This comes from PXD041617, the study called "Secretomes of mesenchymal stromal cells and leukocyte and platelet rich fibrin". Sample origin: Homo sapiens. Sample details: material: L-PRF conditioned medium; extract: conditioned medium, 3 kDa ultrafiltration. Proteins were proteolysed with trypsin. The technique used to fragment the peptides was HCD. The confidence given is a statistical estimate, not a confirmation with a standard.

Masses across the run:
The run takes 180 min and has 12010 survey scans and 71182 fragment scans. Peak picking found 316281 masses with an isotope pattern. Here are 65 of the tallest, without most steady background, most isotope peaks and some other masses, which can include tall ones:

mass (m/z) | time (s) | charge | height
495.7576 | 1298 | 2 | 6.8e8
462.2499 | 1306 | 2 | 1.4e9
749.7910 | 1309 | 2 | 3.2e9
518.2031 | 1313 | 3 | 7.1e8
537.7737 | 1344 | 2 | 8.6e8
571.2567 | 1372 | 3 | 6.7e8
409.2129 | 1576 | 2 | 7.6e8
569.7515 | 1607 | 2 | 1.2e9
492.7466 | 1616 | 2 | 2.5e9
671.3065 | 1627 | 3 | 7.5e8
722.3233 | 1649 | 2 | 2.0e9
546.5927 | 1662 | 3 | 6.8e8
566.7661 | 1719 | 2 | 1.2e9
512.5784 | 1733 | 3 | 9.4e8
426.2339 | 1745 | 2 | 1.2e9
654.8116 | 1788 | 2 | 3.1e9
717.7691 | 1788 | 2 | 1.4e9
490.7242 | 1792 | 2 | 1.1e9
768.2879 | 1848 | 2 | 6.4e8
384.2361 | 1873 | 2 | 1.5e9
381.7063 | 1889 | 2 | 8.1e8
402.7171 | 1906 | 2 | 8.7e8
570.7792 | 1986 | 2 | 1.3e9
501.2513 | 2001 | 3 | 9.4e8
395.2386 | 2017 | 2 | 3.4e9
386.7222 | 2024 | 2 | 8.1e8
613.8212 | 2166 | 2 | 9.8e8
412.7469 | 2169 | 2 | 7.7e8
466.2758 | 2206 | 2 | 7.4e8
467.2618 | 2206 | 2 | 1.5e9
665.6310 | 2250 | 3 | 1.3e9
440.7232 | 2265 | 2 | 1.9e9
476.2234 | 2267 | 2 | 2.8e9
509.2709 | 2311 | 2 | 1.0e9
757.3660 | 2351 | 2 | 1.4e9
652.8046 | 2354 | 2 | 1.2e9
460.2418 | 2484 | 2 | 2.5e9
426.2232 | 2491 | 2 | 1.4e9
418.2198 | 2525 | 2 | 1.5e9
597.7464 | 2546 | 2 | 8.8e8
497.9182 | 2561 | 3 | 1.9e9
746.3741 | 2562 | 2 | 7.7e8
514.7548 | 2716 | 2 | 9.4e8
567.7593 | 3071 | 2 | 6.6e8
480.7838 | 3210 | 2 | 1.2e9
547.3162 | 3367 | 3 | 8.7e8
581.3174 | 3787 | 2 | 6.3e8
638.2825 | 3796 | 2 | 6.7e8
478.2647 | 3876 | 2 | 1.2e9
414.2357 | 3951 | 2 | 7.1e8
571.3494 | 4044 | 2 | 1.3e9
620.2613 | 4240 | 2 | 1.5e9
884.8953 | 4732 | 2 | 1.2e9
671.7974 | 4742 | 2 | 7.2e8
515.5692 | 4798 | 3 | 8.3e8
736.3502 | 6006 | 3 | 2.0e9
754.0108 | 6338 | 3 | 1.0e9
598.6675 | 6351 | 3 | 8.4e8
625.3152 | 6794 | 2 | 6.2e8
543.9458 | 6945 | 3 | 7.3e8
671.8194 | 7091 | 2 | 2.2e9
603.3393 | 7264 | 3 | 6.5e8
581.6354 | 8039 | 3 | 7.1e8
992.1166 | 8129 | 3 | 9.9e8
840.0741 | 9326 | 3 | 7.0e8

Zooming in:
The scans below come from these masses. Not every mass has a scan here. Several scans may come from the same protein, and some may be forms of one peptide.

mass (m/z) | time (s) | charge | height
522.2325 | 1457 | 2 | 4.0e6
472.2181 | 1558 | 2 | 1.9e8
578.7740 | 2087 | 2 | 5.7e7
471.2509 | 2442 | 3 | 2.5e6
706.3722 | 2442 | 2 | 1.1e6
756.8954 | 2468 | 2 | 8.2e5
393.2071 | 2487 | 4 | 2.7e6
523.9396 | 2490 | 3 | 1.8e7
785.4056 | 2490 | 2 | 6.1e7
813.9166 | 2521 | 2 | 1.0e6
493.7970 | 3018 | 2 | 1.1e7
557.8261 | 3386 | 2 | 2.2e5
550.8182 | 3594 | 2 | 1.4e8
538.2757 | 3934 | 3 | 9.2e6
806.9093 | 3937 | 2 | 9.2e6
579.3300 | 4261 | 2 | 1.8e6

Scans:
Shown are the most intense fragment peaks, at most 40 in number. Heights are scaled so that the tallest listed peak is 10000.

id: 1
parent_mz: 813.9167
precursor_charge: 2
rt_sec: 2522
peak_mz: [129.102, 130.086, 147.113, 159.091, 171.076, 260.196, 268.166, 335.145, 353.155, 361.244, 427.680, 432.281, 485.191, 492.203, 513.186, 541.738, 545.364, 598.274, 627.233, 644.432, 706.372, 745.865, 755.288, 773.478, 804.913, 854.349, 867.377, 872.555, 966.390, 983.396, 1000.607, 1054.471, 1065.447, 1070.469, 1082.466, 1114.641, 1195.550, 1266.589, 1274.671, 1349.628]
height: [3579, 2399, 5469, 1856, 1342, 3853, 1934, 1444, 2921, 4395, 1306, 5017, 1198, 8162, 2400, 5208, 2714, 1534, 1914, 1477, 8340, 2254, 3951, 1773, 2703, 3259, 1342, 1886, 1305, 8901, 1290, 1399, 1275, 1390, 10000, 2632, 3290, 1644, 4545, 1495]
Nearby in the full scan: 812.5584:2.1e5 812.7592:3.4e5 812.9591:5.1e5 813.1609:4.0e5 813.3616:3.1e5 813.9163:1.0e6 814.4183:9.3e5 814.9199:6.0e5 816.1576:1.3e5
Assignment: (+57.02)-GTHC(+57.02)NQVEVIATLK
Confidence: weak
Other possibilities: GTH(+57.02)C(+57.02)NQVEVIATLK (very weak)
From: Platelet basic protein (PPBP, P02775), if the peptide is right
Assigned peaks (top candidate):
ion	m/z
y1 +K	147.11
y2 +L	260.20
y3 +T	361.24
y4 +A	432.28
y5 +I	545.36
y6 +V	644.43
y7 +E	773.48
y9 +QV	1000.61
y10 +N	1114.64
y11 +C(+57.02)	1274.67
y12²⁺ +H	706.37
b3 +(+57.02)-GTH	353.16
b4 +C(+57.02)	513.19
b5 +N	627.23
b6 +Q	755.29
b7 +V	854.35
b7²⁺	427.68
b8 +E	983.40
b8²⁺	492.20
b9 +V	1082.47
b9²⁺	541.74
b10 +I	1195.55
b10²⁺	598.27
b11 +A	1266.59
y1-H2O	129.10
y1-NH3	130.09
b3-H2O	335.15
b9-NH3	1065.45
b12-H2O	1349.63
a4	485.19
a9	1054.47
precursor-H2O²⁺	804.91

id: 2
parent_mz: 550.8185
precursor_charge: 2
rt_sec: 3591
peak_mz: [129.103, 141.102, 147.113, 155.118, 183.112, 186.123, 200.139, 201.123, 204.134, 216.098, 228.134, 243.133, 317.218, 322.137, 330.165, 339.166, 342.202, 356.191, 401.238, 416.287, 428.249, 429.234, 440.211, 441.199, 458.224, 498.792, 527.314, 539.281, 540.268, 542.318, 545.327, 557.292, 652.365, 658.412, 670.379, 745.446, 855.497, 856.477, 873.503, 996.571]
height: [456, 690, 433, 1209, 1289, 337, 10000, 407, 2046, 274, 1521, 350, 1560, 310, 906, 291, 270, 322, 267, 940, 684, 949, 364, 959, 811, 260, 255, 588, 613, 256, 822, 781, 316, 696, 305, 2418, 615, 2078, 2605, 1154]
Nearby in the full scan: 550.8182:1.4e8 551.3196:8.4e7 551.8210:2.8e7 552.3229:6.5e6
Assignment: NIQSLEVIGK
Confidence: very strong
Other possibilities: none
From: Platelet basic protein (PPBP, P02775)
Assigned peaks:
ion	m/z
y1 +K	147.11
y2 +G	204.13
y3 +I	317.22
y4 +V	416.29
y5 +E	545.33
y6 +L	658.41
y7 +S	745.45
y8 +Q	873.50
b2 +NI	228.13
b3 +Q	356.19
y1-H2O	129.10
y2-H2O	186.12
y5-H2O	527.31
y8-H2O	855.50
y8-NH3	856.48
y8-H2O²⁺	428.25
b3-NH3	339.17
b5-NH3	539.28
a2	200.14
internal SL-H2O	183.11
internal SL	201.12
internal QS	216.10
internal LE	243.13
internal SLE	330.17
internal LEV	342.20
internal SLEV	429.23
internal QSLE	458.22

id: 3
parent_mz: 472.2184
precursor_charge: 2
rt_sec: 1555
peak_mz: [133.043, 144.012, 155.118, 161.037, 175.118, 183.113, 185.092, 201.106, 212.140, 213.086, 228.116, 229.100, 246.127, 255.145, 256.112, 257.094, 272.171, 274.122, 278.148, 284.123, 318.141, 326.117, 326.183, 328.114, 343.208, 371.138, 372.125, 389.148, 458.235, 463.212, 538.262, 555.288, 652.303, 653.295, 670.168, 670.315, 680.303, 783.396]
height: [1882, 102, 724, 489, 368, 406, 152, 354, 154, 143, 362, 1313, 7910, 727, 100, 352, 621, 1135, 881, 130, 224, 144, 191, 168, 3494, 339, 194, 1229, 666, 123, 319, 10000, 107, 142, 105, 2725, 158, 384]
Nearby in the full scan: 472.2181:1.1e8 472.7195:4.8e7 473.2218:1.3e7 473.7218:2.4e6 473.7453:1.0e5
Assignment: C(+57.02)LDPDAPR
Confidence: very strong
Other possibilities: none
From: Platelet basic protein (PPBP, P02775)
Assigned peaks:
ion	m/z
y1 +R	175.12
y2 +P	272.17
y3 +A	343.21
y4 +D	458.24
y5 +P	555.29
y5²⁺	278.15
y6 +D	670.32
y7 +L	783.40
b2 +C(+57.02)L	274.12
b3 +D	389.15
y2-NH3	255.15
y3-NH3	326.18
y5-NH3	538.26
y6-H2O	652.30
y6-NH3	653.30
b2-H2O	256.11
b3-H2O	371.14
a1	133.04
a2	246.13
precursor-H2O²⁺	463.21
internal DP-CO	185.09
internal DP	213.09
internal PDA	284.12
internal DPD	328.11

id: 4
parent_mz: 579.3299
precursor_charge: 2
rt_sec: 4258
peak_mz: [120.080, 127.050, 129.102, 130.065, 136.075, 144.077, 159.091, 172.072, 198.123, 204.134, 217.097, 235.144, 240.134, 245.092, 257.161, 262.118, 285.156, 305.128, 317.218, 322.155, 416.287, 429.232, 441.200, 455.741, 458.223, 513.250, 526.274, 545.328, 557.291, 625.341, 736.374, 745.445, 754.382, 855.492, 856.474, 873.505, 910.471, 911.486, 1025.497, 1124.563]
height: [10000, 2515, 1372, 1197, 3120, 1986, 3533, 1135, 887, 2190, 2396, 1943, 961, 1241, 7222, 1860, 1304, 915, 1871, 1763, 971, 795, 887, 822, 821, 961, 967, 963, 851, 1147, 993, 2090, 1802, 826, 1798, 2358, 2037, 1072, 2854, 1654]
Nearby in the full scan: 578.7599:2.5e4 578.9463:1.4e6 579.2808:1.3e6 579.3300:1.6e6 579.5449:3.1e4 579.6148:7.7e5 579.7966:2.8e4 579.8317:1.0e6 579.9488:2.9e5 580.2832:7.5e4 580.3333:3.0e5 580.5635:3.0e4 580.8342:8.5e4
Against scan 2, this peptide measures about 57.02 Da heavier. Recurring here: that scan's y2, y3, y4, y5, y7 and y8. Moved by the same mass: scan 2's b2 to 285.16.
Assignment: (+57.02)-NIQSLEVIGK
Confidence: strong
Other possibilities: none
From: Platelet basic protein (PPBP, P02775)
Assigned peaks:
ion	m/z
y2 +GK	204.13
y3 +I	317.22
y4 +V	416.29
y5 +E	545.33
y7 +SL	745.45
y8 +Q	873.51
b1 +(+57.02)-N	172.07
b2 +I	285.16
y1-H2O	129.10
y8-H2O	855.49
y8-NH3	856.47
a1	144.08
a2	257.16
internal SLEV	429.23
internal QSLE	458.22

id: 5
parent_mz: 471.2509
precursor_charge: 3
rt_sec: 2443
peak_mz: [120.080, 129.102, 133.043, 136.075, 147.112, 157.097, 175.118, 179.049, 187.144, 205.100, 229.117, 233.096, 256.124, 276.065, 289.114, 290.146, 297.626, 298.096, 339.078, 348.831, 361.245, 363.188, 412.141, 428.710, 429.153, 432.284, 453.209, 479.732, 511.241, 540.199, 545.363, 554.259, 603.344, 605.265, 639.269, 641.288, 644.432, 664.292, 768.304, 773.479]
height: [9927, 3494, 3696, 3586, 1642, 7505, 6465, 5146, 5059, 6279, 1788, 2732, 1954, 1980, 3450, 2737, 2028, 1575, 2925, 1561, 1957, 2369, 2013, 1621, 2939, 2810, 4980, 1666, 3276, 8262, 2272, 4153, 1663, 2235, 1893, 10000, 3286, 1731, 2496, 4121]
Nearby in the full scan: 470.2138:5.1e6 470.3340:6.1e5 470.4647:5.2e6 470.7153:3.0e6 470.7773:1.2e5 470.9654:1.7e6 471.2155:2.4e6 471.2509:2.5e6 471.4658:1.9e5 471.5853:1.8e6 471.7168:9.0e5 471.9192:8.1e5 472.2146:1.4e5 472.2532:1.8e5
Assignment: HC(+57.02)NQVEVIATLK
Confidence: very strong
Other possibilities: none
From: Platelet basic protein (PPBP, P02775)
Assigned peaks:
ion	m/z
y1 +K	147.11
y3 +TL	361.25
y4 +A	432.28
y5 +I	545.36
y6 +V	644.43
y7 +E	773.48
b2 +HC(+57.02)	298.10
b3 +N	412.14
b4 +Q	540.20
b5 +V	639.27
b6 +E	768.30
y1-H2O	129.10
imm(C(cam))	133.04

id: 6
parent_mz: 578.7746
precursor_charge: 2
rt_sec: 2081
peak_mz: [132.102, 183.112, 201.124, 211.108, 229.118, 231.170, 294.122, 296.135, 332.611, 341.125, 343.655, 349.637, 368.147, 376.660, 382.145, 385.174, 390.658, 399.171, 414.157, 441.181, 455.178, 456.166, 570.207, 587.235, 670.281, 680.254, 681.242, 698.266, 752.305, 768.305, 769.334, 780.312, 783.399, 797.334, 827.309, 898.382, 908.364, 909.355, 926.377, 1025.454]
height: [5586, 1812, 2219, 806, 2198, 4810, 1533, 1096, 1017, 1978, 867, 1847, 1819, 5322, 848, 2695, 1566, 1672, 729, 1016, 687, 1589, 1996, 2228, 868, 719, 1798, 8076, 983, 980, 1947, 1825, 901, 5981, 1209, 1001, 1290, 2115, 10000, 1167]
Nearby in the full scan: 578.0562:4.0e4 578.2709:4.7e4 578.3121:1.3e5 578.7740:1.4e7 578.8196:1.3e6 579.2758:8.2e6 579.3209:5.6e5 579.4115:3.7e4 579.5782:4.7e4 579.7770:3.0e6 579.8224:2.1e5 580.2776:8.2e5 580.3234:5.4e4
Assignment: GTHC(+57.02)NQVEVI
Confidence: very strong
Other possibilities: none
From: Platelet basic protein (PPBP, P02775)
Assigned peaks:
ion	m/z
y1 +I	132.10
y2 +V	231.17
b3 +GTH	296.14
b4 +C(+57.02)	456.17
b5 +N	570.21
b6 +Q	698.27
b6²⁺	349.64
b7 +V	797.33
b7²⁺	399.17
b8 +E	926.38
b9 +V	1025.45
b6-H2O	680.25
b6-NH3	681.24
b6-NH3²⁺	341.13
b7-NH3	780.31
b7-NH3²⁺	390.66
b8-H2O	908.36
b8-NH3	909.36
b8-NH3²⁺	455.18
a7	769.33
a8	898.38
internal VE-CO	201.12
internal VE-H2O	211.11
internal VE	229.12

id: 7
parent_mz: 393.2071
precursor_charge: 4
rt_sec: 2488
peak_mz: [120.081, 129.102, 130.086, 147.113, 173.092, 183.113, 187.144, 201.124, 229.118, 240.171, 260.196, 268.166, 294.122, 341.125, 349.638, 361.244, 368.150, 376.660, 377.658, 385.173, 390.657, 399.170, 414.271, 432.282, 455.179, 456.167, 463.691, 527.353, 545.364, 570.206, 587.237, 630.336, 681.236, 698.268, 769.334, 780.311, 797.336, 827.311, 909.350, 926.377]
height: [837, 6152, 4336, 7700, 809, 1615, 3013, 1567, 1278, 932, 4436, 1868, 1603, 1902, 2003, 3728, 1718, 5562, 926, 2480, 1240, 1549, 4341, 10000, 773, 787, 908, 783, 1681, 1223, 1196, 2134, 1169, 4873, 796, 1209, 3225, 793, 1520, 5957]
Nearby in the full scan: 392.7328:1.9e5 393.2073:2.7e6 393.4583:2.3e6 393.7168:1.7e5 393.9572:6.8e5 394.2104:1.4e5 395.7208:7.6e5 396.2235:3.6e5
Relative to scan 5, this peptide measures about 158.07 Da heavier. Recurring here: that scan's y1, y3, y4 and y5. Shifted by that mass: scan 5's b2 to 456.17 (b4 here), b3 to 570.21 (b5 here), b4 to 698.27 (b6 here), b5 to 797.34 (b7 here), b6 to 926.38 (b8 here).
Assignment: GTHC(+57.02)NQVEVIATLK
Confidence: very strong
Other possibilities: none
From: Platelet basic protein (PPBP, P02775)
Assigned peaks:
ion	m/z
y1 +K	147.11
y2 +L	260.20
y3 +T	361.24
y4 +A	432.28
y5 +I	545.36
b4	456.17
b5 +N	570.21
b6 +Q	698.27
b6²⁺	349.64
b7 +V	797.34
b7²⁺	399.17
b8 +E	926.38
b8²⁺	463.69
y1-H2O	129.10
y1-NH3	130.09
y4-H2O	414.27
y5-H2O	527.35
b6-NH3	681.24
b6-NH3²⁺	341.13
b7-NH3	780.31
b7-NH3²⁺	390.66
b8-NH3	909.35
b8-NH3²⁺	455.18
internal AT	173.09
internal VE-CO	201.12
internal VE	229.12

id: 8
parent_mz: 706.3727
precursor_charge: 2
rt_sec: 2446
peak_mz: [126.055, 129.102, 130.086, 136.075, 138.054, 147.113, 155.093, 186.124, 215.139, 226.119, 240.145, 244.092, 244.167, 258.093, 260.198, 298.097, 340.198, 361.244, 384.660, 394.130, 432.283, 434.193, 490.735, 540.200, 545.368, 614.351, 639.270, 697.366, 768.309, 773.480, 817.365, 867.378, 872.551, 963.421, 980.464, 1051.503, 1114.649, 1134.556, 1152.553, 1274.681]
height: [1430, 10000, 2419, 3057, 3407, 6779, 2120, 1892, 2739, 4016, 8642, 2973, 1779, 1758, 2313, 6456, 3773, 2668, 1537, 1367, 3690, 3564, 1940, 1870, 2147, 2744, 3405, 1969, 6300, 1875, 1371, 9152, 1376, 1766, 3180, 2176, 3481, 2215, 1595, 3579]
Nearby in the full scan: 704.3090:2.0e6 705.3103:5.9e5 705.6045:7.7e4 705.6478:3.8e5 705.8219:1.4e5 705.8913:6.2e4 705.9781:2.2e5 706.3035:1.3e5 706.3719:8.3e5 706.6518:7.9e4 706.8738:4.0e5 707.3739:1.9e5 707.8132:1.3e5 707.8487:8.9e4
Same neutral mass as scan 5, at another charge and at about the same time. Recurring here: that scan's b4, b5, b6, y1, y3, y4, y5 and y7.
Assignment: HC(+57.02)NQVEVIATLK
Confidence: very strong
Other possibilities: none
From: Platelet basic protein (PPBP, P02775)
Assigned peaks:
ion	m/z
y1 +K	147.11
y2 +L	260.20
y3 +T	361.24
y4 +A	432.28
y5 +I	545.37
y7 +EV	773.48
y8 +V	872.55
y10 +NQ	1114.65
y11 +C(+57.02)	1274.68
b2 +HC(+57.02)	298.10
b4 +NQ	540.20
b5 +V	639.27
b6 +E	768.31
b6²⁺	384.66
b7 +V	867.38
b7²⁺	434.19
b8 +I	980.46
b8²⁺	490.74
b9 +A	1051.50
b10 +T	1152.55
y1-H2O	129.10
y1-NH3	130.09
b3-H2O	394.13
precursor-H2O²⁺	697.37
internal TL	215.14

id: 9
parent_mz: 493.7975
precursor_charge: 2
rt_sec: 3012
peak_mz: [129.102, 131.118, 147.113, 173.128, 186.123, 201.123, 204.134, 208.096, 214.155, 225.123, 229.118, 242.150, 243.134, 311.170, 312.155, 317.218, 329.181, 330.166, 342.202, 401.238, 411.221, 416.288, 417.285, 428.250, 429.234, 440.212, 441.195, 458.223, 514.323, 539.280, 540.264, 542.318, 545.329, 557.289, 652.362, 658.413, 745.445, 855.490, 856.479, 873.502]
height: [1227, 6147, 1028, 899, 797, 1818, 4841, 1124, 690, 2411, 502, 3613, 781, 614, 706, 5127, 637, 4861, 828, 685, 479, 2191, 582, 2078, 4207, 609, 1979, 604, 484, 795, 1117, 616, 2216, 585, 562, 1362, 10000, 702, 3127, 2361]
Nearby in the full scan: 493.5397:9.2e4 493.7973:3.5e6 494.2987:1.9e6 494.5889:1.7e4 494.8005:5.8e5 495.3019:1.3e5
Relative to scan 2, this peptide measures about 114.04 Da lighter. Shared peaks include that scan's y1, y2, y3, y4, y5, y6, y7 and y8. Shifted by that mass: scan 2's b3 to 242.15 (b2 here).
Assignment: IQSLEVIGK
Confidence: very strong
Other possibilities: none
From: Platelet basic protein (PPBP, P02775)
Assigned peaks:
ion	m/z
y1 +K	147.11
y2 +G	204.13
y3 +I	317.22
y4 +V	416.29
y5 +E	545.33
y6 +L	658.41
y7 +S	745.45
y8 +Q	873.50
b2 +IQ	242.15
b3 +S	329.18
y1-H2O	129.10
y2-H2O	186.12
y8-H2O	855.49
y8-NH3	856.48
y8-H2O²⁺	428.25
b2-NH3	225.12
b3-H2O	311.17
b3-NH3	312.16
b6-H2O	652.36
a2	214.16
internal SL-CO	173.13
internal SL	201.12
internal EV	229.12
internal LE	243.13
internal SLE	330.17
internal LEV	342.20
internal SLEV	429.23
internal QSLE	458.22

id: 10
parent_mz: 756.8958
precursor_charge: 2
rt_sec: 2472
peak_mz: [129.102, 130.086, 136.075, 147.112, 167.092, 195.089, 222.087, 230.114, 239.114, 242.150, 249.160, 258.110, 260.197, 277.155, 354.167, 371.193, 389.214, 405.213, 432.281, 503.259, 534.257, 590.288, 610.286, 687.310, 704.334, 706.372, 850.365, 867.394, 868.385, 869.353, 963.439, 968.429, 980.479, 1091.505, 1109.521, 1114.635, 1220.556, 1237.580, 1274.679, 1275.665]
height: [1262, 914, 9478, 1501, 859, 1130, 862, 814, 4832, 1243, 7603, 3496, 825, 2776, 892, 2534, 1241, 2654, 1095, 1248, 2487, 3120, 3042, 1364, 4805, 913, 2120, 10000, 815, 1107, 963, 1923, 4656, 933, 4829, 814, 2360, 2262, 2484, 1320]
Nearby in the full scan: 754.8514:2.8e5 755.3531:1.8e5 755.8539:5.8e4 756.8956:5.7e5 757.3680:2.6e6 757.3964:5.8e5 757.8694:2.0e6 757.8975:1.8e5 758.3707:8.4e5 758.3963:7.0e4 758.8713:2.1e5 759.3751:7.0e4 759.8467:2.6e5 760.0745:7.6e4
Compared with scan 7, the neutral mass is about 57.02 Da lighter. Shared peaks include scan 7's y1, y2 and y4. Shifted by that mass: that scan's b8 to 869.35 (b7 here).
Assignment: THC(+57.02)NQVEVIATLK
Confidence: very strong
Other possibilities: none
From: Platelet basic protein (PPBP, P02775)
Assigned peaks:
ion	m/z
y1 +K	147.11
y2 +L	260.20
y4 +AT	432.28
y10	1114.64
y11 +C(+57.02)	1274.68
y12²⁺ +H	706.37
b2 +TH	239.11
b7	869.35
b8 +V	968.43
y1-H2O	129.10
y1-NH3	130.09

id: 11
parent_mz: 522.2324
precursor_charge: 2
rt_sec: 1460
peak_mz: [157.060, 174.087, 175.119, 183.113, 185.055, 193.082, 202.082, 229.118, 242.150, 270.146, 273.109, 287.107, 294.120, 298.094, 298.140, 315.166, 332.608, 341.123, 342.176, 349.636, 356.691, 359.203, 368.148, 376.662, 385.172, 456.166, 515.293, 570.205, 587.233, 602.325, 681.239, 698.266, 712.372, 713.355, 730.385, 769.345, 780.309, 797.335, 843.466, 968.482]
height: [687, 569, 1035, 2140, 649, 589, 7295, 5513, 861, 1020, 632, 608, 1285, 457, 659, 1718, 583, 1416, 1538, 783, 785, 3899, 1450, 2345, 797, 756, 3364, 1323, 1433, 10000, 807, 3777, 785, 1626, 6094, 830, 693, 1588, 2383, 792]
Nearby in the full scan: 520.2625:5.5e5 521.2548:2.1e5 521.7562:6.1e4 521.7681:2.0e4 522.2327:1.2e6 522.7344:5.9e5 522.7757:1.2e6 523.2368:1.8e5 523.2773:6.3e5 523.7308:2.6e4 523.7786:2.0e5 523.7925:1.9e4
Against scan 6, the neutral mass is about 113.08 Da lighter. The peaks in common include scan 6's b4, b5, b6, b6²⁺ and b7.
Assignment: GTHC(+57.02)NQVEV
Confidence: very strong
Other possibilities: none
From: Platelet basic protein (PPBP, P02775)
Assigned peaks:
ion	m/z
b4	456.17
b5 +N	570.21
b6 +Q	698.27
b6²⁺	349.64
b7 +V	797.34
y2-H2O	229.12
b6-NH3	681.24
b6-NH3²⁺	341.12
b7-NH3	780.31
a7	769.35
internal NQV	342.18

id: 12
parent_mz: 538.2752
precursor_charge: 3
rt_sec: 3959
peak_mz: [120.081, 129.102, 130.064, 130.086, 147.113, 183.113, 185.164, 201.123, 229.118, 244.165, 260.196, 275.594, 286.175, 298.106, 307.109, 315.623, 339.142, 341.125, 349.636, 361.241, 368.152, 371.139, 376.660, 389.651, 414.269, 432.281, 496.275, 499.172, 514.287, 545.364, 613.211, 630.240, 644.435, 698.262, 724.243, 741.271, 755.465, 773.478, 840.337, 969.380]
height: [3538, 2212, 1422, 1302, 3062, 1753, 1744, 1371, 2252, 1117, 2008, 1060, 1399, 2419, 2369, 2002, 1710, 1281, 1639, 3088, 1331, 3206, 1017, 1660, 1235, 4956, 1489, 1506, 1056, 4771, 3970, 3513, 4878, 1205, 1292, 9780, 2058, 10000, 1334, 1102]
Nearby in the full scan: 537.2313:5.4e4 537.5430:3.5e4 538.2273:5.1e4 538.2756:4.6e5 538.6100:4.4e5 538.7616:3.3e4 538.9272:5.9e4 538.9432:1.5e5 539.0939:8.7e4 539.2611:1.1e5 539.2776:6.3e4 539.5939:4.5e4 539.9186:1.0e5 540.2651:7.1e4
Compared with scan 7, this peptide measures about 43.00 Da heavier. Shared peaks include that scan's y1, y2, y3, y4 and y5. Shifted by that mass, divided by the ion's charge: that scan's b4 to 499.17, b5 to 613.21, b6 to 741.27, b6²⁺ to 371.14, b7 to 840.34.
Assignment: (+43.01)-GTHC(+57.02)NQVEVIATLK
Confidence: strong
Other possibilities: none
From: Platelet basic protein (PPBP, P02775)
Assigned peaks:
ion	m/z
y1 +K	147.11
y2 +L	260.20
y3 +T	361.24
y4 +A	432.28
y5 +I	545.36
y6 +V	644.44
y7 +E	773.48
b3 +(+43.01)-GTH	339.14
b4 +C(+57.02)	499.17
b5 +N	613.21
b5²⁺	307.11
b6 +Q	741.27
b6²⁺	371.14
b7 +V	840.34
b8 +E	969.38
y1-H2O	129.10
y1-NH3	130.09
y4-H2O	414.27
y7-H2O	755.47
b5-H2O²⁺	298.11
b6-NH3	724.24
internal VE-CO	201.12
internal VE	229.12
internal IAT	286.18

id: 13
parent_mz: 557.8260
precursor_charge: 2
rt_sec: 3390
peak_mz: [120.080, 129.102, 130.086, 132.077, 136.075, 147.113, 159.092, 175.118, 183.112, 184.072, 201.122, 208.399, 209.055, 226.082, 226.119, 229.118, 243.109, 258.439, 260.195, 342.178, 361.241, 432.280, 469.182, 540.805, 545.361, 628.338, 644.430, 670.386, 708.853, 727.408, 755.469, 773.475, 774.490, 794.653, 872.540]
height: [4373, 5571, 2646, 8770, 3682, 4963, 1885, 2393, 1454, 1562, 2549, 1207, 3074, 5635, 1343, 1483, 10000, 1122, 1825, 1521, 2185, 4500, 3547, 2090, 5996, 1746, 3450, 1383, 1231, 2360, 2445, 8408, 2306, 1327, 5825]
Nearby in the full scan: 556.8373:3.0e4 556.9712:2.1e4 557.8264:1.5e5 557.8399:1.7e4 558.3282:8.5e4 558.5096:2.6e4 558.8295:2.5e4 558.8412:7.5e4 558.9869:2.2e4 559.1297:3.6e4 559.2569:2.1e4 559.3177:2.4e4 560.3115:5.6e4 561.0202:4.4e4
Relative to scan 8, this peptide measures about 297.09 Da lighter. Shared peaks include that scan's y1, y2, y3, y4, y5, y7 and y8. Moved by the same mass: scan 8's b4 to 243.11 (b2 here), b5 to 342.18 (b3 here).
Assignment: NQVEVIATLK
Confidence: very strong
Other possibilities: none
From: Platelet basic protein (PPBP, P02775)
Assigned peaks:
ion	m/z
y1 +K	147.11
y2 +L	260.20
y3 +T	361.24
y4 +A	432.28
y5 +I	545.36
y6 +V	644.43
y7 +E	773.48
y8 +V	872.54
b2 +NQ	243.11
b3 +V	342.18
y1-H2O	129.10
y1-NH3	130.09
y7-H2O	755.47
b2-NH3	226.08
internal VE-CO	201.12
internal VE	229.12

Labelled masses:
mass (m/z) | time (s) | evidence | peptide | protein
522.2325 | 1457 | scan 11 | GTHC(+57.02)NQVEV | PPBP
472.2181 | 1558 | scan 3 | C(+57.02)LDPDAPR | PPBP
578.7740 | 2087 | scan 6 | GTHC(+57.02)NQVEVI | PPBP
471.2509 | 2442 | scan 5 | HC(+57.02)NQVEVIATLK | PPBP
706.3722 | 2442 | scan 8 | HC(+57.02)NQVEVIATLK | PPBP
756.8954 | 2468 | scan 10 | THC(+57.02)NQVEVIATLK | PPBP
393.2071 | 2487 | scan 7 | GTHC(+57.02)NQVEVIATLK | PPBP
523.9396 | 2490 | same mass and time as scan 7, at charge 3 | GTHC(+57.02)NQVEVIATLK | PPBP
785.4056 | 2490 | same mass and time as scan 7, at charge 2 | GTHC(+57.02)NQVEVIATLK | PPBP
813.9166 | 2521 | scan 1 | (+57.02)-GTHC(+57.02)NQVEVIATLK (only a guess) | PPBP, if the peptide is right
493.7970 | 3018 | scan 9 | IQSLEVIGK | PPBP
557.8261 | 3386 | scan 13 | NQVEVIATLK | PPBP
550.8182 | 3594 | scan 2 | NIQSLEVIGK | PPBP
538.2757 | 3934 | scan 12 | (+43.01)-GTHC(+57.02)NQVEVIATLK | PPBP
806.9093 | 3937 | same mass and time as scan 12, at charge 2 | (+43.01)-GTHC(+57.02)NQVEVIATLK | PPBP
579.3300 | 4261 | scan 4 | (+57.02)-NIQSLEVIGK | PPBP

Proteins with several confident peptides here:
- Scans 2, 3, 4, 5, 6, 7, 8, 9, 10, 11, 12 and 13: 9 peptides of Platelet basic protein (PPBP, P02775). These scans cover residues 76-99 and 105-112 of its 128 residues. Scan 1 may belong here too.